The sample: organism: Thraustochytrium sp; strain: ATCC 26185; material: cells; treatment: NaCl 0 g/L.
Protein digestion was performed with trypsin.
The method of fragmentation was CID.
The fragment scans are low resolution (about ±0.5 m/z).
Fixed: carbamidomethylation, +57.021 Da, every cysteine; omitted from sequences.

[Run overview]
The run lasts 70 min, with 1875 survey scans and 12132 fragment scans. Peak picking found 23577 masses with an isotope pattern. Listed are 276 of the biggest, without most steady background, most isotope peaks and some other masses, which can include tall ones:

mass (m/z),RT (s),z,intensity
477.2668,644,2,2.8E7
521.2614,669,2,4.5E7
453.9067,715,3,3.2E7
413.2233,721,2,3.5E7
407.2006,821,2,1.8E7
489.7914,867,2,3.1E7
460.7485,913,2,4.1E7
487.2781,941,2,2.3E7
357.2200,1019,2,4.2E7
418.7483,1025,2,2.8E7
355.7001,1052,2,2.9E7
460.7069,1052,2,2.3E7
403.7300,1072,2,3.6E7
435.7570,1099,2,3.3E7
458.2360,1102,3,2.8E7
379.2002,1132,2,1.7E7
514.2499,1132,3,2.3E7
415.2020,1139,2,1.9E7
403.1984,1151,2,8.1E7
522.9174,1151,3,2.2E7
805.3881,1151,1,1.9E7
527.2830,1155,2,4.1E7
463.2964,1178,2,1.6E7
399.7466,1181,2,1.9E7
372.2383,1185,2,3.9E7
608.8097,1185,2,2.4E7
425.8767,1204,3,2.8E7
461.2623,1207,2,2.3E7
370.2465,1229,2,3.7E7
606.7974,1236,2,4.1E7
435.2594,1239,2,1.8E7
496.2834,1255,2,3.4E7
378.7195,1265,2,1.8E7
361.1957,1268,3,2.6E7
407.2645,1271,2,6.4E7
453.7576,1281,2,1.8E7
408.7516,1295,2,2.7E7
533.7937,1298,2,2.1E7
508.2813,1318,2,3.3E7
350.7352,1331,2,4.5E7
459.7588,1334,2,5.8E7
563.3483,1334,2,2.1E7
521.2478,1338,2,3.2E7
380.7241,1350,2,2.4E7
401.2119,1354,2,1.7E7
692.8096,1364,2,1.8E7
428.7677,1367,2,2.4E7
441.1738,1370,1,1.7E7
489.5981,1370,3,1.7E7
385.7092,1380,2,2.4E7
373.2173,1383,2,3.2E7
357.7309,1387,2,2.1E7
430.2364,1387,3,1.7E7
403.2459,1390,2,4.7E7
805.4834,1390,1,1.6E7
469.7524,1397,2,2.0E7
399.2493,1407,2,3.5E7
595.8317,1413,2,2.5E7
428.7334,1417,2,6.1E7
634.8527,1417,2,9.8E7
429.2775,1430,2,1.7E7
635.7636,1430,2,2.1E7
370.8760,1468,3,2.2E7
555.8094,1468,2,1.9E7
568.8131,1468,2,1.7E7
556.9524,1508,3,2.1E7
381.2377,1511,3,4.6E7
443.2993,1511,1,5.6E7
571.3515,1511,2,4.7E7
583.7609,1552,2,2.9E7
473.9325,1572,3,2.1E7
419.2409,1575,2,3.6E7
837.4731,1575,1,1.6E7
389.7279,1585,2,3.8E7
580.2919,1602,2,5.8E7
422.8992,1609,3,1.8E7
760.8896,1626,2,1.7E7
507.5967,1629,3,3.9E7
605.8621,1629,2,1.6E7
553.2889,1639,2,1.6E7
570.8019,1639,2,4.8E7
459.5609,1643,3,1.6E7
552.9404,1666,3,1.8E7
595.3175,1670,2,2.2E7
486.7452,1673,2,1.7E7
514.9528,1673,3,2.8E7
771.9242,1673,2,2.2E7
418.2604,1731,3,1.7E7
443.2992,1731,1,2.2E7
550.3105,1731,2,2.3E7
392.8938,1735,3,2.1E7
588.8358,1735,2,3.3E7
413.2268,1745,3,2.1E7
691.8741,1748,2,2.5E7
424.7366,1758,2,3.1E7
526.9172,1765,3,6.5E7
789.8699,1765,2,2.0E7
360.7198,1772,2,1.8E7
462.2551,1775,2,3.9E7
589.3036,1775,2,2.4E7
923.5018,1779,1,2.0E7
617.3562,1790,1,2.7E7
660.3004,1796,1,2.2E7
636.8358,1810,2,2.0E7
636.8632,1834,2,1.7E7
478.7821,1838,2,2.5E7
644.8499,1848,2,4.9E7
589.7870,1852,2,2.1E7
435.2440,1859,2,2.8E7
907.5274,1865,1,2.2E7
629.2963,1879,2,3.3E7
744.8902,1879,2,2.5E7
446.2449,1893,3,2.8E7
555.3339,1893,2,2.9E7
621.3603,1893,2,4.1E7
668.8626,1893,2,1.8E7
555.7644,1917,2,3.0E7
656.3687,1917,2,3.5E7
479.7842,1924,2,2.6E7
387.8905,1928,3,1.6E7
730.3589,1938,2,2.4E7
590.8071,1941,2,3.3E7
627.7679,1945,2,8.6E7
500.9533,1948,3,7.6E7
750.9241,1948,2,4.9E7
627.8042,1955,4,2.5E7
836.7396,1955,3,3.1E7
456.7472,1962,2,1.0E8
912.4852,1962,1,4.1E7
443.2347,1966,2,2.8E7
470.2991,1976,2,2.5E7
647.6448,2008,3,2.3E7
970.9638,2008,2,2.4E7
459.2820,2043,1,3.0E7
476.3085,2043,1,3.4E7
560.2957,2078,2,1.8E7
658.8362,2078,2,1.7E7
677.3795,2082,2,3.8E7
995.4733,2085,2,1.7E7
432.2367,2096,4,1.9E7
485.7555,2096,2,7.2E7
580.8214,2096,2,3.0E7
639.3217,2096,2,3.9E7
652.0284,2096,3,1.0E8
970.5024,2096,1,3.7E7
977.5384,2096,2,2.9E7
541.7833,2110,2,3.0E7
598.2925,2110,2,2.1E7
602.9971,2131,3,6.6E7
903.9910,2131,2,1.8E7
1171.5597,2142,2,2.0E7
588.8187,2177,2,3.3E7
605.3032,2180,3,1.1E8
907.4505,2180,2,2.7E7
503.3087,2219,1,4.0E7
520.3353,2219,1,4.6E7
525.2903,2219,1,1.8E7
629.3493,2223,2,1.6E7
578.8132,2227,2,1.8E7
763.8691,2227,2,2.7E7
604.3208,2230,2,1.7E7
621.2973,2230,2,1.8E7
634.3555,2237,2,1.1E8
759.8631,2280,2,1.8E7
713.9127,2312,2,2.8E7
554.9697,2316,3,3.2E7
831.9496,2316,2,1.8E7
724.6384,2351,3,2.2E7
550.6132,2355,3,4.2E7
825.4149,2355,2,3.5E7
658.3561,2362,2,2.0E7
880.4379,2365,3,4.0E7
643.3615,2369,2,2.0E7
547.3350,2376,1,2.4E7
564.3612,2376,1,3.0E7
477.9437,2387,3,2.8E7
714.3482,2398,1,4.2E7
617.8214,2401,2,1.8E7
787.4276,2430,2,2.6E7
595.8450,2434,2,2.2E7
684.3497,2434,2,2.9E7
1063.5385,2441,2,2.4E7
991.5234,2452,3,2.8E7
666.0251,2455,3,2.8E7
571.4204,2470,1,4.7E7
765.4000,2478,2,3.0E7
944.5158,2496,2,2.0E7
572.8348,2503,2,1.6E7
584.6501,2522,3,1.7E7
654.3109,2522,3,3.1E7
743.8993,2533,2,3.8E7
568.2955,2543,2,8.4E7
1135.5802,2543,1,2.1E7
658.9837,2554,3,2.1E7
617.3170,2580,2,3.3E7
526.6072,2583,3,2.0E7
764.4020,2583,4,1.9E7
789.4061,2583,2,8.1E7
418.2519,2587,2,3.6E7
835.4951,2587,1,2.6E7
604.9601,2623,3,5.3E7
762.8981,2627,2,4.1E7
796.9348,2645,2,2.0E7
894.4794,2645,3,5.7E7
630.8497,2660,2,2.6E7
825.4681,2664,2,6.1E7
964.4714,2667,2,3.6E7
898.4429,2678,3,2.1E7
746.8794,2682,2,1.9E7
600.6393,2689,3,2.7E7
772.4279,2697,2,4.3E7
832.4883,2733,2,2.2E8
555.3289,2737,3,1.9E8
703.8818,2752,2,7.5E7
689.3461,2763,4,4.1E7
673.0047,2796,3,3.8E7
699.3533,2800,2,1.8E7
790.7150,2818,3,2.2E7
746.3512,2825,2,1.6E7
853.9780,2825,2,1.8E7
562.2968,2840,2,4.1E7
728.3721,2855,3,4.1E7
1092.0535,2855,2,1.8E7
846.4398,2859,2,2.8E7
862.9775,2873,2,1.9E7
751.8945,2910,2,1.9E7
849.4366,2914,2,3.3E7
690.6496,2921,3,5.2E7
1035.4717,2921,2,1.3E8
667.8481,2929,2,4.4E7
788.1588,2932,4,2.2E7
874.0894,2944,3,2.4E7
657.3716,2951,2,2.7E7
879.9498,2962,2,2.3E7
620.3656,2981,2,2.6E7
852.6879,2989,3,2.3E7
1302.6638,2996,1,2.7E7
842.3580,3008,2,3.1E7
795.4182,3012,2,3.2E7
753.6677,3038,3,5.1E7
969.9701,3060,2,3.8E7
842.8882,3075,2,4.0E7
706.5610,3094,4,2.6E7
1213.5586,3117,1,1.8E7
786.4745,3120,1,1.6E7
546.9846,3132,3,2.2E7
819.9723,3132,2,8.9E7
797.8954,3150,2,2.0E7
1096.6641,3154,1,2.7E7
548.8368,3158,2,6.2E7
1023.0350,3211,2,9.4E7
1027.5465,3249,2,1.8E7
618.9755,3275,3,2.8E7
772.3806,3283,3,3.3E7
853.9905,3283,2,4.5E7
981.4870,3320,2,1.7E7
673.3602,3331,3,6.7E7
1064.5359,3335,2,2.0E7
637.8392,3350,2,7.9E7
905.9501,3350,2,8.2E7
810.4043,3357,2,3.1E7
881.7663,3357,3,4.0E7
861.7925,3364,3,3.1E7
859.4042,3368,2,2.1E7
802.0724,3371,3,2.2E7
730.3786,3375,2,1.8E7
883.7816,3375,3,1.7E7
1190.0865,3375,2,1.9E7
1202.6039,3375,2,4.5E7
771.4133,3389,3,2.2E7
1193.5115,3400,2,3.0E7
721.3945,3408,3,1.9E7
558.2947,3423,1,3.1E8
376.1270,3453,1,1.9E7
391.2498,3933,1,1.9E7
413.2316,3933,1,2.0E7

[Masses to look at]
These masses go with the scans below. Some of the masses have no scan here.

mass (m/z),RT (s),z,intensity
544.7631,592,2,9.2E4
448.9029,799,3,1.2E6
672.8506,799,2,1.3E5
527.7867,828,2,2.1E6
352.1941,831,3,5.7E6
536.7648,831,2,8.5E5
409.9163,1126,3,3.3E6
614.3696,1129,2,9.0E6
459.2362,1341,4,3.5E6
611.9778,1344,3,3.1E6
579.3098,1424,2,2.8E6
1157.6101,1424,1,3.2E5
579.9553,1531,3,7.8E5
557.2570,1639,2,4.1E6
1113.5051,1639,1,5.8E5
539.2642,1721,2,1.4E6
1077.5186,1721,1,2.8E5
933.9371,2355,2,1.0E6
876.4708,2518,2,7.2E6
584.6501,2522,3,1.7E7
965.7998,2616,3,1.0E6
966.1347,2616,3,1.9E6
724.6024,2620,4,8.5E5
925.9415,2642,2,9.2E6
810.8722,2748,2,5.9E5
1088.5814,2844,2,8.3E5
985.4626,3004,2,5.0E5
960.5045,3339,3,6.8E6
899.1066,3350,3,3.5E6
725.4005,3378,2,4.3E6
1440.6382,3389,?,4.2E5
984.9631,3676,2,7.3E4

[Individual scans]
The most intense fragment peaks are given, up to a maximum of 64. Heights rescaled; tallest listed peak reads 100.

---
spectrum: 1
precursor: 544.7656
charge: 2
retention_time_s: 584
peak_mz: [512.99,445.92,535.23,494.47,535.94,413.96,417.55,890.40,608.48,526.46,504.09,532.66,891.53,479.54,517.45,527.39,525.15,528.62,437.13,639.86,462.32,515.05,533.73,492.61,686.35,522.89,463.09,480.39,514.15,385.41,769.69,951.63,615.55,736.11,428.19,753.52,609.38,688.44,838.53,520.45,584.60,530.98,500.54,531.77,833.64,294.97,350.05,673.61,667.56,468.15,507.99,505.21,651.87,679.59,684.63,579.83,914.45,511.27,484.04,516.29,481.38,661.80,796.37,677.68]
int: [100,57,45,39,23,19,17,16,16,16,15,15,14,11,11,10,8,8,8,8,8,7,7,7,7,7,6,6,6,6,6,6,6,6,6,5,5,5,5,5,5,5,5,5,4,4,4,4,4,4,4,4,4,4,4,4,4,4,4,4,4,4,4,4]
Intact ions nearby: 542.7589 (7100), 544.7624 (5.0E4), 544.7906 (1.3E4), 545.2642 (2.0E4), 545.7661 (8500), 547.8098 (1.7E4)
Top candidate: TPGPGAQSAM(+15.99)R, probability 0.99
Annotation:
mz,ion
608.48,y5+
417.55,y8++
890.40,y9+
445.92,y9++
494.47,y10++
914.45,b10+
535.94,parent-H2O++

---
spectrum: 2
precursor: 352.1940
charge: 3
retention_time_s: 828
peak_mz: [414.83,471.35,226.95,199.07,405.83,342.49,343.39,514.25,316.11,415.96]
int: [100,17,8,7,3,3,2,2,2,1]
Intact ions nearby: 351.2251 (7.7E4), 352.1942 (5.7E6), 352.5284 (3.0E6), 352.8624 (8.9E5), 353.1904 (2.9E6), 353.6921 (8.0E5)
Top candidate: ILGASVDHSR, probability 0.90
Annotation:
mz,ion
514.25,y4+
414.83,y8++
471.35,y9++
226.95,b2+
342.49,y6-NH3++
405.83,y8-H2O++

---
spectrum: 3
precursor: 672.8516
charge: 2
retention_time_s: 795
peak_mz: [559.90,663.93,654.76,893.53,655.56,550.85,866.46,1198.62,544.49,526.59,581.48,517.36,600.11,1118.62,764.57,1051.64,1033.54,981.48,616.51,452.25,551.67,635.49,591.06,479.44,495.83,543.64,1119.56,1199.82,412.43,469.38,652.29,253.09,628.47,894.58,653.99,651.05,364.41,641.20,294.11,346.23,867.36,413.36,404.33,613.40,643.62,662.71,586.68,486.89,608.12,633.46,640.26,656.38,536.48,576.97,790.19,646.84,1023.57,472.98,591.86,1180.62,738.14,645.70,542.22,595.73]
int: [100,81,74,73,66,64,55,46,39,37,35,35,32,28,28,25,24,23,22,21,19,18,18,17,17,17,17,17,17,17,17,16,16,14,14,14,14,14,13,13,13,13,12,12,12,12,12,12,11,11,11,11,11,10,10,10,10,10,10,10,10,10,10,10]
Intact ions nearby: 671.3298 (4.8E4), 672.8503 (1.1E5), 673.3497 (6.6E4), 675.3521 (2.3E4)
Top candidate: LIHDREEGTFK, probability 0.99
Annotation:
mz,ion
294.11,y2+
452.25,y4+
581.48,y5+
866.46,y7+
981.48,y8+
1118.62,y9+
559.90,y9++
616.51,y10++
364.41,b3+
479.44,b4+
635.49,b5+
764.57,b6+
893.53,b7+
1051.64,b9+
526.59,b9++
1198.62,b10+
600.11,b10++
346.23,b3-H2O+
1033.54,b9-H2O+
1180.62,b10-H2O+
663.93,parent-H2O++
867.36,y7+ iso1
894.58,b7+ iso1
1119.56,y9+ iso1

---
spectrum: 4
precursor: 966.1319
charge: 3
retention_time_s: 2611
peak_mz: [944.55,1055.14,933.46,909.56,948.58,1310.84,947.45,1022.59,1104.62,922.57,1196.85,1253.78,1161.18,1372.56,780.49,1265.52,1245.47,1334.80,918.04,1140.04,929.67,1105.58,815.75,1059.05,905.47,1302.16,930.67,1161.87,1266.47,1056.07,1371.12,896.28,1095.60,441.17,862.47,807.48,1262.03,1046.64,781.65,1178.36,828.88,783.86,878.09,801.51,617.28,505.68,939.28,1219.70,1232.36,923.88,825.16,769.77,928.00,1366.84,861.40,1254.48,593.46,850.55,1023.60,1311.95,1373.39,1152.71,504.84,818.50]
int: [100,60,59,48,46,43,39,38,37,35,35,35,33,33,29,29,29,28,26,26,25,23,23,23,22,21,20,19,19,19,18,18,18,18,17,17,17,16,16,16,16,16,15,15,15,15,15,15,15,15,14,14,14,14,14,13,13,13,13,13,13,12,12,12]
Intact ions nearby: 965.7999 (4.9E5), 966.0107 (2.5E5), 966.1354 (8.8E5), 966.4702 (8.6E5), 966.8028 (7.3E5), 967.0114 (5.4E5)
Top candidate: M(+15.99)KNNAIVCNIGHFDNEIEYGTLQAK as its M+1 isotope, probability 0.55; alternatively M(+15.99)KN(+0.98)NAIVCNIGHFDNEIEYGTLQAK, probability 0.15; alternatively M(+15.99)KNN(+0.98)AIVCNIGHFDNEIEYGTLQAK, probability 0.10; alternatively another sequence or form, probability 0.20
Annotation under the best match:
mz,ion
617.28,y6+
780.49,y7+
909.56,y8+
1022.59,y9+
1265.52,y11+
861.40,y15++
918.04,y16++
1055.14,y18++
1104.62,y19++
1161.18,y20++
1196.85,y21++
1253.78,y22++
1310.84,y23++
947.45,b8+
1140.04,b19++
781.65,y7+ iso1
1023.60,y9+ iso1
1266.47,y11+ iso1

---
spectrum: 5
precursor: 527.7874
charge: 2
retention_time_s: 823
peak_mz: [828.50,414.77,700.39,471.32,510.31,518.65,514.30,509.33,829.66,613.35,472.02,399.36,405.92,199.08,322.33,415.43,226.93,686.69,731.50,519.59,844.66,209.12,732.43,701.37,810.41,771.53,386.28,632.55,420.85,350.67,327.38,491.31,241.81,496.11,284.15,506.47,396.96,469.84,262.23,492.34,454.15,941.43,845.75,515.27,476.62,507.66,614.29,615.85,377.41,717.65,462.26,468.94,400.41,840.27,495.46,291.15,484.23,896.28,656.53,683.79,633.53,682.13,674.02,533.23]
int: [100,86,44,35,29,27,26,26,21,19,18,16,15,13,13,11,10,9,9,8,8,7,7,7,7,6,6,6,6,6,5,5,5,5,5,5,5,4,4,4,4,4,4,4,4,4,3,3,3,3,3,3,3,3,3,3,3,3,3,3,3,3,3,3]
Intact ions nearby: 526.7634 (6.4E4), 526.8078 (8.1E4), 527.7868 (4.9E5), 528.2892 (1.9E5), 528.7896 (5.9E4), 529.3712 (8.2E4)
Same neutral mass as scan 2, in a different charge state and at about the same time. Recurring here: scan 2's y4+, y8++ and y9++.
Top candidate: ILGASVDHSR, probability 0.99
Annotation:
mz,ion
262.23,y2+
399.36,y3+
514.30,y4+
613.35,y5+
700.39,y6+
386.28,y7++
828.50,y8+
414.77,y8++
941.43,y9+
471.32,y9++
284.15,b3+
656.53,b7+
810.41,y8-H2O+
405.92,y8-H2O++
209.12,b2-H2O+
199.08,a2+
327.38,a4+
518.65,parent-H2O++
400.41,y3+ iso1
515.27,y4+ iso1
614.29,y5+ iso1
701.37,y6+ iso1
829.66,y8+ iso1

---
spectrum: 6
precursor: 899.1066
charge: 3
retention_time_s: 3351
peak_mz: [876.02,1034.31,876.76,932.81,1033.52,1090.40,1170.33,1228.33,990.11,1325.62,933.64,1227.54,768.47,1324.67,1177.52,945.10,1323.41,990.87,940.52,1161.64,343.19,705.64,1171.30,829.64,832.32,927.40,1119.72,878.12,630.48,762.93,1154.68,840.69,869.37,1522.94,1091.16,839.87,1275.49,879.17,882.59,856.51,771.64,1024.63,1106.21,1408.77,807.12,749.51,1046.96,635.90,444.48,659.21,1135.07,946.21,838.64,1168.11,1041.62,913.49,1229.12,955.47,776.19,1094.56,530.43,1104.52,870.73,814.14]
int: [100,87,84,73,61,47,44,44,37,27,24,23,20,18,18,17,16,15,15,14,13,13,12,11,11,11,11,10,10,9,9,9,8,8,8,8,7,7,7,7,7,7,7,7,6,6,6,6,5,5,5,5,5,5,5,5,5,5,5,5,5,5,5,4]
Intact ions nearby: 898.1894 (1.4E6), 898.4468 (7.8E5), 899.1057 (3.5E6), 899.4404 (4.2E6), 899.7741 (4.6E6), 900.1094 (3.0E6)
Top candidate: AGIDCLSDLPEDRVDVTAYFDPVK, probability 0.99
Annotation:
mz,ion
343.19,y3+
768.47,y6+
940.52,y8+
1154.68,y10+
705.64,y12++
876.02,y15++
932.81,y16++
990.11,y17++
1033.52,y18++
1090.40,y19++
1170.33,y20++
1227.54,y21++
856.51,y22+++
630.48,b6+
832.32,b8+
771.64,b14++
1119.72,b20++
1177.52,b21++
927.40,b9-H2O+
955.47,b18-H2O++
1168.11,b21-H2O++

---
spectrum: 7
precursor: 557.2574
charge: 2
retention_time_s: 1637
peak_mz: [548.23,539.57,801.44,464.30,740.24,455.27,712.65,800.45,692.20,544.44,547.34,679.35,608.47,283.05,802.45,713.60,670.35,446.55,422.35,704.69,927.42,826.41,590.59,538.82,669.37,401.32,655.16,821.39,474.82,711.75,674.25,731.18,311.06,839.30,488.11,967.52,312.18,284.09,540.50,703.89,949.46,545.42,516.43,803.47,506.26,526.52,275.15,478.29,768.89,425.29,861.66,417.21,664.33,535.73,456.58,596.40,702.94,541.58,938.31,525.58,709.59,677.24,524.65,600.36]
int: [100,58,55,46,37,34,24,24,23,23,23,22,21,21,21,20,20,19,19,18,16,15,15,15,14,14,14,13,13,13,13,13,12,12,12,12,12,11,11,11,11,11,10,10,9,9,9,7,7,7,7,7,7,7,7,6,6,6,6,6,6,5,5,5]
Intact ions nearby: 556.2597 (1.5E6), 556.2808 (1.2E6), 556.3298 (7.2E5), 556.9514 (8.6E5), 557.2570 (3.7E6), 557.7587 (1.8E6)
Top candidate: GETM(+15.99)AWFQK, probability 0.99
Annotation:
mz,ion
275.15,y2+
422.35,y3+
608.47,y4+
679.35,y5+
826.41,y6+
927.42,y7+
464.30,y7++
506.26,b5+
692.20,b6+
839.30,b7+
967.52,b8+
455.27,y7-H2O++
417.21,b4-H2O+
488.11,b5-H2O+
674.25,b6-H2O+
821.39,b7-H2O+
949.46,b8-H2O+
478.29,a5+
664.33,a6+
548.23,parent-H2O++

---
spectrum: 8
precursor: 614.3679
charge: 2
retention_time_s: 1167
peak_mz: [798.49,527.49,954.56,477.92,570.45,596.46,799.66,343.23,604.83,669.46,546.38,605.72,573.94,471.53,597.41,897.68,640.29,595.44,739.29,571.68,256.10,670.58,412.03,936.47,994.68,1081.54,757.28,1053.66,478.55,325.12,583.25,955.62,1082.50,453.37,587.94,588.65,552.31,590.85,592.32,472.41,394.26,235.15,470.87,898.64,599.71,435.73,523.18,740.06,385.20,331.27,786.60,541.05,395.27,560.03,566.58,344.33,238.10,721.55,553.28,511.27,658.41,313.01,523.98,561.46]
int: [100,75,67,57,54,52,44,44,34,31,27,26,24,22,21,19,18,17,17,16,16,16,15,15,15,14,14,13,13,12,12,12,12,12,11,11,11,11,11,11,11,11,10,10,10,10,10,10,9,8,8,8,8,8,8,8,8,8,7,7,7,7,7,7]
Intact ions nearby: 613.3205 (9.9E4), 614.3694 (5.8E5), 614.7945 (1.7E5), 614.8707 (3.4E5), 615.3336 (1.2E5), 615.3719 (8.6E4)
Top candidate: SSVGVEVVKPVK, probability 0.99
Annotation:
mz,ion
343.23,y3+
570.45,y5+
669.46,y6+
798.49,y7+
897.68,y8+
954.56,y9+
477.92,y9++
1053.66,y10+
527.49,y10++
331.27,b4+
658.41,b7+
757.28,b8+
1081.54,b11+
325.12,y3-H2O+
453.37,y4-H2O+
552.31,y5-H2O+
256.10,b3-H2O+
313.01,b4-H2O+
640.29,b7-H2O+
670.58,y6+ iso1
799.66,y7+ iso1
898.64,y8+ iso1
955.62,y9+ iso1
1082.50,b11+ iso1

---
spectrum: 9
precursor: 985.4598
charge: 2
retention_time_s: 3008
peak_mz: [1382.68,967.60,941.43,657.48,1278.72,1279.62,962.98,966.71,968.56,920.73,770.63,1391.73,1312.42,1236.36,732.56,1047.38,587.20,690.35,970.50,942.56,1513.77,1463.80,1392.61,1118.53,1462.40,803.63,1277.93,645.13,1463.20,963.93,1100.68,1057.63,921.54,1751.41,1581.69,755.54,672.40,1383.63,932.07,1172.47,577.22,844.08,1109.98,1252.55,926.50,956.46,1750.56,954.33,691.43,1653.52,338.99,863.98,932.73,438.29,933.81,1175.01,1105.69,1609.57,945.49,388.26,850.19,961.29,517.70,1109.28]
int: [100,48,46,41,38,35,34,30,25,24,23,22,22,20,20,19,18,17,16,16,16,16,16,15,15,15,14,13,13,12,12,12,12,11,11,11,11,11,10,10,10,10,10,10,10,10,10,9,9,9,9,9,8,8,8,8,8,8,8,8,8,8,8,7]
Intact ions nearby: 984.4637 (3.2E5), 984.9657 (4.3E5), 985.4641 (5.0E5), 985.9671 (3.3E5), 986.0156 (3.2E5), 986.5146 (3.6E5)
Top candidate: GGLMFAICADEASQEAVAK as its M+2 isotope, probability 0.99
Annotation:
mz,ion
388.26,y4+
645.13,y6+
732.56,y7+
803.63,y8+
1047.38,y10+
1118.53,y11+
1278.72,y12+
1391.73,y13+
1609.57,y15+
577.22,b6+
690.35,b7+
850.19,b8+
1236.36,b12+
1750.56,b17+
672.40,b7-H2O+
691.43,b7+ iso1
1279.62,y12+ iso1
1392.61,y13+ iso1
1751.41,b17+ iso1

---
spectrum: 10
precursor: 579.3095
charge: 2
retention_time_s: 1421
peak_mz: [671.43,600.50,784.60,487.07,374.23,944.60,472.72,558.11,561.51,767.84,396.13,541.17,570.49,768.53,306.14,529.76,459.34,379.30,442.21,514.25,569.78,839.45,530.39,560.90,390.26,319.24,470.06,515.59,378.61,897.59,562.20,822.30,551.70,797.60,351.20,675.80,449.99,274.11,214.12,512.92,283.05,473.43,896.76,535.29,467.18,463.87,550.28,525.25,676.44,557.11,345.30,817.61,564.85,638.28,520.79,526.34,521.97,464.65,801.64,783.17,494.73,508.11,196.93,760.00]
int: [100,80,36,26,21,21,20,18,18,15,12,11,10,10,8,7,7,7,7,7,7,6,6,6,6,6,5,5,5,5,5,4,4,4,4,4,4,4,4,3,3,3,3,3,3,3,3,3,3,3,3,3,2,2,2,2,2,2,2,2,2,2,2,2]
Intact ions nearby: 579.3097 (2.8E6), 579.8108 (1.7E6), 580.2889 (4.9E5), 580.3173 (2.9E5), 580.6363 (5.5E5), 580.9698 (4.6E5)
Top candidate: VNCIAPLAGSR, probability 0.99
Annotation:
mz,ion
319.24,y3+
390.26,y4+
600.50,y6+
671.43,y7+
784.60,y8+
944.60,y9+
472.72,y9++
214.12,b2+
374.23,b3+
487.07,b4+
558.11,b5+
768.53,b7+
839.45,b8+
541.17,b5-NH3+
638.28,b6-NH3+
459.34,a4+
570.49,parent-H2O++

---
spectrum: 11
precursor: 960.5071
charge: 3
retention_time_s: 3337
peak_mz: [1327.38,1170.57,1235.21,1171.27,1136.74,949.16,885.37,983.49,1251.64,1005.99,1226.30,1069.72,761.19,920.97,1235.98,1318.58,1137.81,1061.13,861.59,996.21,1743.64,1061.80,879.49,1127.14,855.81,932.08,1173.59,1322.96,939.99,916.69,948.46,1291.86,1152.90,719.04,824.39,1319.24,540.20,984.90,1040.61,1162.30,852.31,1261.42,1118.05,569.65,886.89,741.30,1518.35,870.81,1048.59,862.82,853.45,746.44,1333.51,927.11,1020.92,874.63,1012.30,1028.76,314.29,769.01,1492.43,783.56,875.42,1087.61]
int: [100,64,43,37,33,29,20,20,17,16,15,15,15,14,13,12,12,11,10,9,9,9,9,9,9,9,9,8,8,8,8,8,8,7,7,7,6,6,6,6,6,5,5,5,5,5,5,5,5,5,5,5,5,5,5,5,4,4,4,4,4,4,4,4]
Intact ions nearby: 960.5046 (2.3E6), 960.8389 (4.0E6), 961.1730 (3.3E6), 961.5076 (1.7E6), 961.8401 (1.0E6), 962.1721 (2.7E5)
Top candidate: no peptide assigned

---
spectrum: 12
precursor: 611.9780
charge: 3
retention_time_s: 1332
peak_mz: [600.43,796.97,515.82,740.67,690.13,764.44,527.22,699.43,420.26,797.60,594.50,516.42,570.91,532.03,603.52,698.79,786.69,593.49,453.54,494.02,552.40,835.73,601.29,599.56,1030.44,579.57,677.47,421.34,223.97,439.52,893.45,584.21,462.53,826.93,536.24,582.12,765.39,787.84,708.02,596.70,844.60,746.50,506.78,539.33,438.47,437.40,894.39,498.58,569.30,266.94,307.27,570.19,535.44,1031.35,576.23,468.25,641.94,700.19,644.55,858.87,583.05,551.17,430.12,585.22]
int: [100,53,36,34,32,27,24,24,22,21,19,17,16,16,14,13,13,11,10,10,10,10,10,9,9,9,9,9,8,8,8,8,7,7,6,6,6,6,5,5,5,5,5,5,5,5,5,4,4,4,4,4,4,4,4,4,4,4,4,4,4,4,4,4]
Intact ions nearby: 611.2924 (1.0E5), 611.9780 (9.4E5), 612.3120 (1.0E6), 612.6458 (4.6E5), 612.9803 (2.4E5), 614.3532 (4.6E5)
Top candidate: QILTYGKHESAADLCK, probability 0.99
Annotation:
mz,ion
307.27,y2+
420.26,y3+
535.44,y4+
677.47,y6+
893.45,y8+
1030.44,y9+
515.82,y9++
690.13,y12++
740.67,y13++
494.02,y13+++
796.97,y14++
579.57,b10++
708.02,b13++
698.79,b13-H2O++
764.44,y7+ or b14++
421.34,y3+ iso1
894.39,y8+ iso1
1031.35,y9+ iso1

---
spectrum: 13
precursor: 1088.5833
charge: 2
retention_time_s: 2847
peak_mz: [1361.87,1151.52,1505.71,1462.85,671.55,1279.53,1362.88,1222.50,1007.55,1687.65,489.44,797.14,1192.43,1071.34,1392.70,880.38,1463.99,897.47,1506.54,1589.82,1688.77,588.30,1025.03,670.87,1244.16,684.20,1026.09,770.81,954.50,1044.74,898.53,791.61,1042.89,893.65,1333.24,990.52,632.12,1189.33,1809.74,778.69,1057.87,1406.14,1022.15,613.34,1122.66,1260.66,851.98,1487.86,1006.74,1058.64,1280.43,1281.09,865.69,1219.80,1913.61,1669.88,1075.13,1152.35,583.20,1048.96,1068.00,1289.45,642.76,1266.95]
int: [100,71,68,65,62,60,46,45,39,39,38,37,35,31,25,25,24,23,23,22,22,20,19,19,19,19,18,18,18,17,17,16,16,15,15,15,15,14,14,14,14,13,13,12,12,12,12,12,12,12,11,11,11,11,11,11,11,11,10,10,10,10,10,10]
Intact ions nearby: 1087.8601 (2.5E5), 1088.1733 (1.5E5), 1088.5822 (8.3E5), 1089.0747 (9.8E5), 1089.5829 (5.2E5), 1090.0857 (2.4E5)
Top candidate: VDAEISVTPGPQLVVPVDNAR, probability 0.40; alternatively another sequence or form, probability 0.60
Annotation:
mz,ion
671.55,y6+
1361.87,y13+
1462.85,y14+
1505.71,b15+
1487.86,b15-H2O+
1362.88,y13+ iso1
1463.99,y14+ iso1
1506.54,b15+ iso1

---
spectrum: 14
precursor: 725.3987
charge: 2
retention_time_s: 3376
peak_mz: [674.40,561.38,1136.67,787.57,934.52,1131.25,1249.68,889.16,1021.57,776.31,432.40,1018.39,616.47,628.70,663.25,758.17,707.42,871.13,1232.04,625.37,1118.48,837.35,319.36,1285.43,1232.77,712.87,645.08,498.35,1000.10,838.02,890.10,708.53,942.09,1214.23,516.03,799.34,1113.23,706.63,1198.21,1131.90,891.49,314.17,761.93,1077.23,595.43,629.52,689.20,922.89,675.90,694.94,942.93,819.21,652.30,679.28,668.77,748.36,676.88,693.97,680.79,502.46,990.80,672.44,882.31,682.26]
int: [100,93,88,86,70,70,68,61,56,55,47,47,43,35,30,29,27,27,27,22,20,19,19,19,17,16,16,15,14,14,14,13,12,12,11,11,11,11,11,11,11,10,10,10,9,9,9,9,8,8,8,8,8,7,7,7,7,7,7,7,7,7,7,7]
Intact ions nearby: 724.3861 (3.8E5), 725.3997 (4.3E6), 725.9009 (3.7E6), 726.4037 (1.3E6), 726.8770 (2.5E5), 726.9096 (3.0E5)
Top candidate: AELDSFLIEITAK, probability 0.99
Annotation:
mz,ion
319.36,y3+
432.40,y4+
561.38,y5+
674.40,y6+
787.57,y7+
934.52,y8+
1021.57,y9+
1136.67,y10+
1249.68,y11+
625.37,y11++
314.17,b3+
516.03,b5+
663.25,b6+
776.31,b7+
1018.39,b9+
1232.77,b11+
502.46,y9-H2O++
680.79,y12-H2O++
498.35,b5-H2O+
748.36,a7+

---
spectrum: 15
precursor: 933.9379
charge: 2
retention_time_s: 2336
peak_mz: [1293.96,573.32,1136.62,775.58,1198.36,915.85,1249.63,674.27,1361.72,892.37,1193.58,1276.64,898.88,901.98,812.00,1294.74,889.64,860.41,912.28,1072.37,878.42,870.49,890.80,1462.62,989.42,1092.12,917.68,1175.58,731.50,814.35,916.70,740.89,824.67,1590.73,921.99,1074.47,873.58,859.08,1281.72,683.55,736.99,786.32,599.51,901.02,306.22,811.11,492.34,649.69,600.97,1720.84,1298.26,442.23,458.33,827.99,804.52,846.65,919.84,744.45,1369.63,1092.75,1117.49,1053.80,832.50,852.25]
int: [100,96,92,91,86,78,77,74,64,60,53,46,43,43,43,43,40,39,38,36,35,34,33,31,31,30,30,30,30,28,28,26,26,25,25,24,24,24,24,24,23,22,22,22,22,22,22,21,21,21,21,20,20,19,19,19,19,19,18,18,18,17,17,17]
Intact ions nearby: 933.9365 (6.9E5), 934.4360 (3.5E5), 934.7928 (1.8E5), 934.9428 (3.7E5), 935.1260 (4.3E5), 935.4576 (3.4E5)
Top candidate: MLCGGVIM(+15.99)DVTTPEEAK, probability 0.99
Annotation:
mz,ion
573.32,y5+
674.27,y6+
775.58,y7+
989.42,y9+
1136.62,y10+
1249.63,y11+
1462.62,y14+
812.00,y15++
731.50,b7+
878.42,b8+
1092.75,b10+
1193.58,b11+
1720.84,b16+
458.33,y4-H2O+
860.41,b8-H2O+
1074.47,b10-H2O+
1175.58,b11-H2O+
1276.64,b12-H2O+

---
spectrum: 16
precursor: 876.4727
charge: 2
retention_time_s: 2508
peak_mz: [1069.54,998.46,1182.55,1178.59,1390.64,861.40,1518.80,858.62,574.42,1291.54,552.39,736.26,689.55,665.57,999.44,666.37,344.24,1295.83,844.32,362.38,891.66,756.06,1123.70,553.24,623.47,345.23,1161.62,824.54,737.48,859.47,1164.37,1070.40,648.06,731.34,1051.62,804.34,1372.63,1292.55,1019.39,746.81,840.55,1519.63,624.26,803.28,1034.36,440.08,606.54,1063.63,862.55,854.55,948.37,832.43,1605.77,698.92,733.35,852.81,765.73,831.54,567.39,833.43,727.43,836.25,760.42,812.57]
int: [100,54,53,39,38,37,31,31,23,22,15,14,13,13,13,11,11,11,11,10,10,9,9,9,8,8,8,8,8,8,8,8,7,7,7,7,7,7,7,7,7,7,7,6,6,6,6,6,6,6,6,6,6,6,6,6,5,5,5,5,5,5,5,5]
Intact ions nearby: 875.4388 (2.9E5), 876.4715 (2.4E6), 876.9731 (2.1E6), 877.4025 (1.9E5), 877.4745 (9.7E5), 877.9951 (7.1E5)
Top candidate: GAINTLIAHGDDLVQSK, probability 0.99
Annotation:
mz,ion
362.38,y3+
574.42,y5+
689.55,y6+
804.34,y7+
861.40,y8+
998.46,y9+
1069.54,y10+
1182.55,y11+
1295.83,y12+
698.92,y13++
756.06,y14++
812.57,y15++
891.66,b9+
948.37,b10+
1063.63,b11+
1178.59,b12+
1291.54,b13+
1390.64,b14+
1518.80,b15+
344.24,y3-H2O+
844.32,y8-NH3+
1051.62,y10-H2O+
440.08,b5-NH3+
552.39,b6-H2O+
665.57,b7-H2O+
736.26,b8-H2O+
1161.62,b12-NH3+
1372.63,b14-H2O+
862.55,y8+ iso1
999.44,y9+ iso1
1070.40,y10+ iso1
1292.55,b13+ iso1
1519.63,b15+ iso1

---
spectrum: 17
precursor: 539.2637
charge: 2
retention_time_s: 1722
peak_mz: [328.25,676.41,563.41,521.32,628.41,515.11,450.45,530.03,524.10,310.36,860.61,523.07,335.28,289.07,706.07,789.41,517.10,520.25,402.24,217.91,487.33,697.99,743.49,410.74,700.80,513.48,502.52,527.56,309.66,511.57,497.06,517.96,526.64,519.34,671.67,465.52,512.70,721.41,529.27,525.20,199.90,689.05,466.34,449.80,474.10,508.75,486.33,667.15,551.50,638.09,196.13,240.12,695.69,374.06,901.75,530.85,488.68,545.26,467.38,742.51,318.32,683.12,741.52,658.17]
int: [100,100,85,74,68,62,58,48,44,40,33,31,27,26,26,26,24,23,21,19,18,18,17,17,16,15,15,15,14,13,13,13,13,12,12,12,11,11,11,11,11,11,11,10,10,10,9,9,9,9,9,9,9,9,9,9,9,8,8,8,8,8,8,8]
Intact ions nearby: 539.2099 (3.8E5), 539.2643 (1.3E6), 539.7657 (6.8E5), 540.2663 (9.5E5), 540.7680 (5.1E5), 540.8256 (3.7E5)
Top candidate: GCALLIDCR, probability 0.99
Annotation:
mz,ion
335.28,y2+
450.45,y3+
563.41,y4+
676.41,y5+
789.41,y6+
860.61,y7+
289.07,b3+
402.24,b4+
515.11,b5+
628.41,b6+
743.49,b7+
530.03,parent-H2O++

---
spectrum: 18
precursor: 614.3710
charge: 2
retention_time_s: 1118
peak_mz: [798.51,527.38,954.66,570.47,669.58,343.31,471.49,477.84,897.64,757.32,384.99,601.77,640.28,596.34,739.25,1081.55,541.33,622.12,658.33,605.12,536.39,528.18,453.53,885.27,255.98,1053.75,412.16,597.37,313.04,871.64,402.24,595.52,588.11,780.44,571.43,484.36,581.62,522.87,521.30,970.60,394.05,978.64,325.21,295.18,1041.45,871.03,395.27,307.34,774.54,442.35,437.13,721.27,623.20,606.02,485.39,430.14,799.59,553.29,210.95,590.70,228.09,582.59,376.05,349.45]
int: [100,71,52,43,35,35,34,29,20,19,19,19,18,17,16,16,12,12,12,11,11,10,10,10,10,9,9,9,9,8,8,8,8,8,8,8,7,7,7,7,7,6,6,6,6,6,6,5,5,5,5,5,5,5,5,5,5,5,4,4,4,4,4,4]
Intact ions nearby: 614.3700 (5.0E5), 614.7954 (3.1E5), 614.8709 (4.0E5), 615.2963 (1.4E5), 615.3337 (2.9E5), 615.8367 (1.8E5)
Same precursor as scan 8. The peaks in common include scan 8's y5+, y6+, y7+, y8+, y9+, y9++, y10+ and y10++.
Top candidate: SSVGVEVVKPVK, probability 0.99
Annotation:
mz,ion
343.31,y3+
471.49,y4+
570.47,y5+
669.58,y6+
798.51,y7+
897.64,y8+
954.66,y9+
477.84,y9++
1053.75,y10+
527.38,y10++
430.14,b5+
658.33,b7+
757.32,b8+
1081.55,b11+
325.21,y3-H2O+
780.44,y7-H2O+
313.04,b4-H2O+
412.16,b5-H2O+
640.28,b7-H2O+
402.24,a5+
541.33,b6-H2O+ or b11++
571.43,y5+ iso1
799.59,y7+ iso1

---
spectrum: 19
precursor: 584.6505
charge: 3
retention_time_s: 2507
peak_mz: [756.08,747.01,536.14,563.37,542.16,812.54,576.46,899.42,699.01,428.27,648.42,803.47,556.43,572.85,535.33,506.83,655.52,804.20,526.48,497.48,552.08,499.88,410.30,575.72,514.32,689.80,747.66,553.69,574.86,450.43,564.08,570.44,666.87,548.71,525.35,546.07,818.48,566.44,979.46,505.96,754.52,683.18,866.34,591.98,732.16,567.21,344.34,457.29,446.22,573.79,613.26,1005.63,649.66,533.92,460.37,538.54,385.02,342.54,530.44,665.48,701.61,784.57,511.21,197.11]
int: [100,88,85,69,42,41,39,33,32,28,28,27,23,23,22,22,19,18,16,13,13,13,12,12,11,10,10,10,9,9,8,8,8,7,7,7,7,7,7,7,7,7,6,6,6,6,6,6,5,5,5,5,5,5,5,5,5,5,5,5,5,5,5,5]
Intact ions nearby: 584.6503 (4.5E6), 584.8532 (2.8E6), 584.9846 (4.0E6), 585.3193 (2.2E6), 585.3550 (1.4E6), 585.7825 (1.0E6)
The same neutral mass as scan 16, in a different charge state and at about the same time. The peaks in common include that scan's y13++, y14++ and y15++.
Top candidate: GAINTLIAHGDDLVQSK, probability 0.99
Annotation:
mz,ion
499.88,y9++
535.33,y10++
591.98,y11++
648.42,y12++
699.01,y13++
756.08,y14++
812.54,y15++
542.16,y15+++
457.29,b5+
570.44,b6+
754.52,b8+
446.22,b9++
556.43,y5-H2O+
526.48,y10-H2O++
747.01,y14-H2O++
665.48,b7-H2O+
803.47,b16++ or y15-H2O++

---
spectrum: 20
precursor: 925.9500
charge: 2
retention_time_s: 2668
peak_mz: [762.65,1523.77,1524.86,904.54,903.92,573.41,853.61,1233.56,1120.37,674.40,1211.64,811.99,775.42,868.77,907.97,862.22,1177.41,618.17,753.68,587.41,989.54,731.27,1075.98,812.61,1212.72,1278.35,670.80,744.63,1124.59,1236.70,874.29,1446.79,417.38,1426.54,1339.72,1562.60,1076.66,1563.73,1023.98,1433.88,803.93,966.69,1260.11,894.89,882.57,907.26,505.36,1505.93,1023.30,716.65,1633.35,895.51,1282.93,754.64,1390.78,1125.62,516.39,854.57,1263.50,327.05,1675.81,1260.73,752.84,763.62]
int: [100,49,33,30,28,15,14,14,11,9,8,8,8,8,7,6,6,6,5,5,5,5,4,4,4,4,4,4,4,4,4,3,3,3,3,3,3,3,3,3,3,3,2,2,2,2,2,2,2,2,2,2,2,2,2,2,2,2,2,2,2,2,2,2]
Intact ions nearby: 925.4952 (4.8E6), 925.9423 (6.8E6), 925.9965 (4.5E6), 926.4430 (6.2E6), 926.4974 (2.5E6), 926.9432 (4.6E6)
Against scan 15, this peptide measures about 15.98 Da lighter. The peaks in common include scan 15's b7+, y5+, y6+, y7+ and y9+. Shifted by that mass: scan 15's b8+ to 862.22, b11+ to 1177.41, y10+ to 1120.37, y11+ to 1233.56, y14+ to 1446.79.
Top candidate: MLCGGVIMDVTTPEEAK, probability 0.90
Annotation:
mz,ion
573.41,y5+
674.40,y6+
775.42,y7+
874.29,y8+
989.54,y9+
1120.37,y10+
1233.56,y11+
1446.79,y14+
803.93,y15++
618.17,b6+
731.27,b7+
862.22,b8+
1177.41,b11+
1278.35,b12+

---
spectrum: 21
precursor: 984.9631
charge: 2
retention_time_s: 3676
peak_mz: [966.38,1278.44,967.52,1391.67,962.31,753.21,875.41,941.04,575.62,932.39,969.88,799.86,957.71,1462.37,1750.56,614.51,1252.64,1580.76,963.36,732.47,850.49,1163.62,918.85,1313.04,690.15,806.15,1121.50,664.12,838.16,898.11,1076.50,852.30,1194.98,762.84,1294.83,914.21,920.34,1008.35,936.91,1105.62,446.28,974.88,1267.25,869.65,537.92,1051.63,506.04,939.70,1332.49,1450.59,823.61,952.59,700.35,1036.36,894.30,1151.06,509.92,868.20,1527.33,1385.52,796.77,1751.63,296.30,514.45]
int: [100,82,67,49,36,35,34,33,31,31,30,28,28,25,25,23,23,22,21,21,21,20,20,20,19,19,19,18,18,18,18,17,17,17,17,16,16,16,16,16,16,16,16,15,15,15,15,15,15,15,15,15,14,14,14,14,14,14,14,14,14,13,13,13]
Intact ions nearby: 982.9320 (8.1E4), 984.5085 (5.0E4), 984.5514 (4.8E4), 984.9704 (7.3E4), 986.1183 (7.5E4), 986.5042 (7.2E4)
Top candidate: GGLMFAICADEASQEAVAK as its M+1 isotope, probability 0.60; alternatively another sequence or form, probability 0.40
Annotation:
mz,ion
732.47,y7+
932.39,y9+
1278.44,y12+
1391.67,y13+
1462.37,y14+
506.04,b5+
690.15,b7+
850.49,b8+
1036.36,b10+
1580.76,b15+
1750.56,b17+
1751.63,b17+ iso1

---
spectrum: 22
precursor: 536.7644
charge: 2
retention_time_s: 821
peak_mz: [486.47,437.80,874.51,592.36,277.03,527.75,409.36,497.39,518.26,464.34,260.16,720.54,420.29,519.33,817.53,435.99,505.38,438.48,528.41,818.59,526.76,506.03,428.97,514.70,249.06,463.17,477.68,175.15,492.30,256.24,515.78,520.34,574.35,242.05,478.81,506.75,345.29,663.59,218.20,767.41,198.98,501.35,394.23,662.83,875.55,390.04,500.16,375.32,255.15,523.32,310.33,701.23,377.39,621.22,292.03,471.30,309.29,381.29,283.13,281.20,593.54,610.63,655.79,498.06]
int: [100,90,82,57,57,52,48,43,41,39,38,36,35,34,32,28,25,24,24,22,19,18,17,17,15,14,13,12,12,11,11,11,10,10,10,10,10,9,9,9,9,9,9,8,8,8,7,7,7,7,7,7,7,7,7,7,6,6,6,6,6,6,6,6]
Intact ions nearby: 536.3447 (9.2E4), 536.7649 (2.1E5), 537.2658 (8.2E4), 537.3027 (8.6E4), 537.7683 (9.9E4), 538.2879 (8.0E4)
Relative to scan 1, the neutral mass is about 16.00 Da lighter. Shifted by that mass, divided by the ion's charge: scan 1's y5+ to 592.36, y8++ to 409.36, y9+ to 874.51, y9++ to 437.80, y10++ to 486.47.
Top candidate: TPGPGAQSAMR, probability 0.99
Annotation:
mz,ion
175.15,y1+
377.39,y3+
464.34,y4+
592.36,y5+
720.54,y7+
817.53,y8+
409.36,y8++
874.51,y9+
437.80,y9++
486.47,y10++
256.24,b3+
767.41,b9+
574.35,y5-H2O+
527.75,parent-H2O++
593.54,y5+ iso1
818.59,y8+ iso1
875.55,y9+ iso1

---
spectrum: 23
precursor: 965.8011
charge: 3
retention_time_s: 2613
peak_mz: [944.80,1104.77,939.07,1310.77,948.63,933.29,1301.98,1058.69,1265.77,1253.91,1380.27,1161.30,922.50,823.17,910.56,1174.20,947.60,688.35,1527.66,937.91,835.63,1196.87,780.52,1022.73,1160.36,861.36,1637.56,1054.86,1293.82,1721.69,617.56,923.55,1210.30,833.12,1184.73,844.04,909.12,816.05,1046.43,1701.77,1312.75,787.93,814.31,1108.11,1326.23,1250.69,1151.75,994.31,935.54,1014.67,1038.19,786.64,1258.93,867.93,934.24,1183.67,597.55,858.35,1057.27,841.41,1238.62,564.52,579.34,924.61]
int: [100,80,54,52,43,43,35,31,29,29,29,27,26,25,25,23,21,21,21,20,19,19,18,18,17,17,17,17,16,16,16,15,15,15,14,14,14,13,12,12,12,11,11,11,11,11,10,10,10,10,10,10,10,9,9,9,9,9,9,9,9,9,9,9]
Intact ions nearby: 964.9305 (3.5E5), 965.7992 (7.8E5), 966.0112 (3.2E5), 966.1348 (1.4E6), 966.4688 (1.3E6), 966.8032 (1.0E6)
Top candidate: M(+15.99)KNNAIVCNIGHFDNEIEYGTLQAK, probability 0.99
Annotation:
mz,ion
617.56,y6+
780.52,y7+
1022.73,y9+
1151.75,y10+
1265.77,y11+
1527.66,y13+
833.12,y14++
1721.69,y15+
861.36,y15++
1104.77,y19++
1161.30,y20++
1196.87,y21++
1253.91,y22++
1310.77,y23++
688.35,b6+
947.60,b8+
816.05,b14++
937.91,b16++
994.31,b17++
1058.69,b18++
1210.30,b21-H2O++

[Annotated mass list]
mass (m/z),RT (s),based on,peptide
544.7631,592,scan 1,TPGPGAQSAM(+15.99)R
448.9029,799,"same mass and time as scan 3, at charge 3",LIHDREEGTFK
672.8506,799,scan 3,LIHDREEGTFK
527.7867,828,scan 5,ILGASVDHSR
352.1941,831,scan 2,ILGASVDHSR
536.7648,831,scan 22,TPGPGAQSAMR
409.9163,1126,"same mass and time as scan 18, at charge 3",SSVGVEVVKPVK
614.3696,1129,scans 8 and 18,SSVGVEVVKPVK
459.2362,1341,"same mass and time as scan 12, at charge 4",QILTYGKHESAADLCK
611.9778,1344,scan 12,QILTYGKHESAADLCK
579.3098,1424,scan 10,VNCIAPLAGSR
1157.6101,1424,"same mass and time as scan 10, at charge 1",VNCIAPLAGSR
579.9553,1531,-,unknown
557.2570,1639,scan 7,GETM(+15.99)AWFQK
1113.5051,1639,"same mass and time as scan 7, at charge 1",GETM(+15.99)AWFQK
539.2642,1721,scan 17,GCALLIDCR
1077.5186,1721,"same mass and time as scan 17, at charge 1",GCALLIDCR
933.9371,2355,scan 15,MLCGGVIM(+15.99)DVTTPEEAK
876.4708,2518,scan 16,GAINTLIAHGDDLVQSK
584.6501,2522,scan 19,GAINTLIAHGDDLVQSK
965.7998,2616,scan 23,M(+15.99)KNNAIVCNIGHFDNEIEYGTLQAK
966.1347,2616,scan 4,M(+15.99)KNNAIVCNIGHFDNEIEYGTLQAK as its M+1 isotope (modification uncertain)
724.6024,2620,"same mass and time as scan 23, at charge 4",M(+15.99)KNNAIVCNIGHFDNEIEYGTLQAK
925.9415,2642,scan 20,MLCGGVIMDVTTPEEAK
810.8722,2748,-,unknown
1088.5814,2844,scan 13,VDAEISVTPGPQLVVPVDNAR (only a guess)
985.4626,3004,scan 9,GGLMFAICADEASQEAVAK as its M+2 isotope
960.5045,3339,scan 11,unknown
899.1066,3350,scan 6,AGIDCLSDLPEDRVDVTAYFDPVK
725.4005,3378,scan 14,AELDSFLIEITAK
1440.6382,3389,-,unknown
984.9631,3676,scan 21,GGLMFAICADEASQEAVAK as its M+1 isotope (uncertain)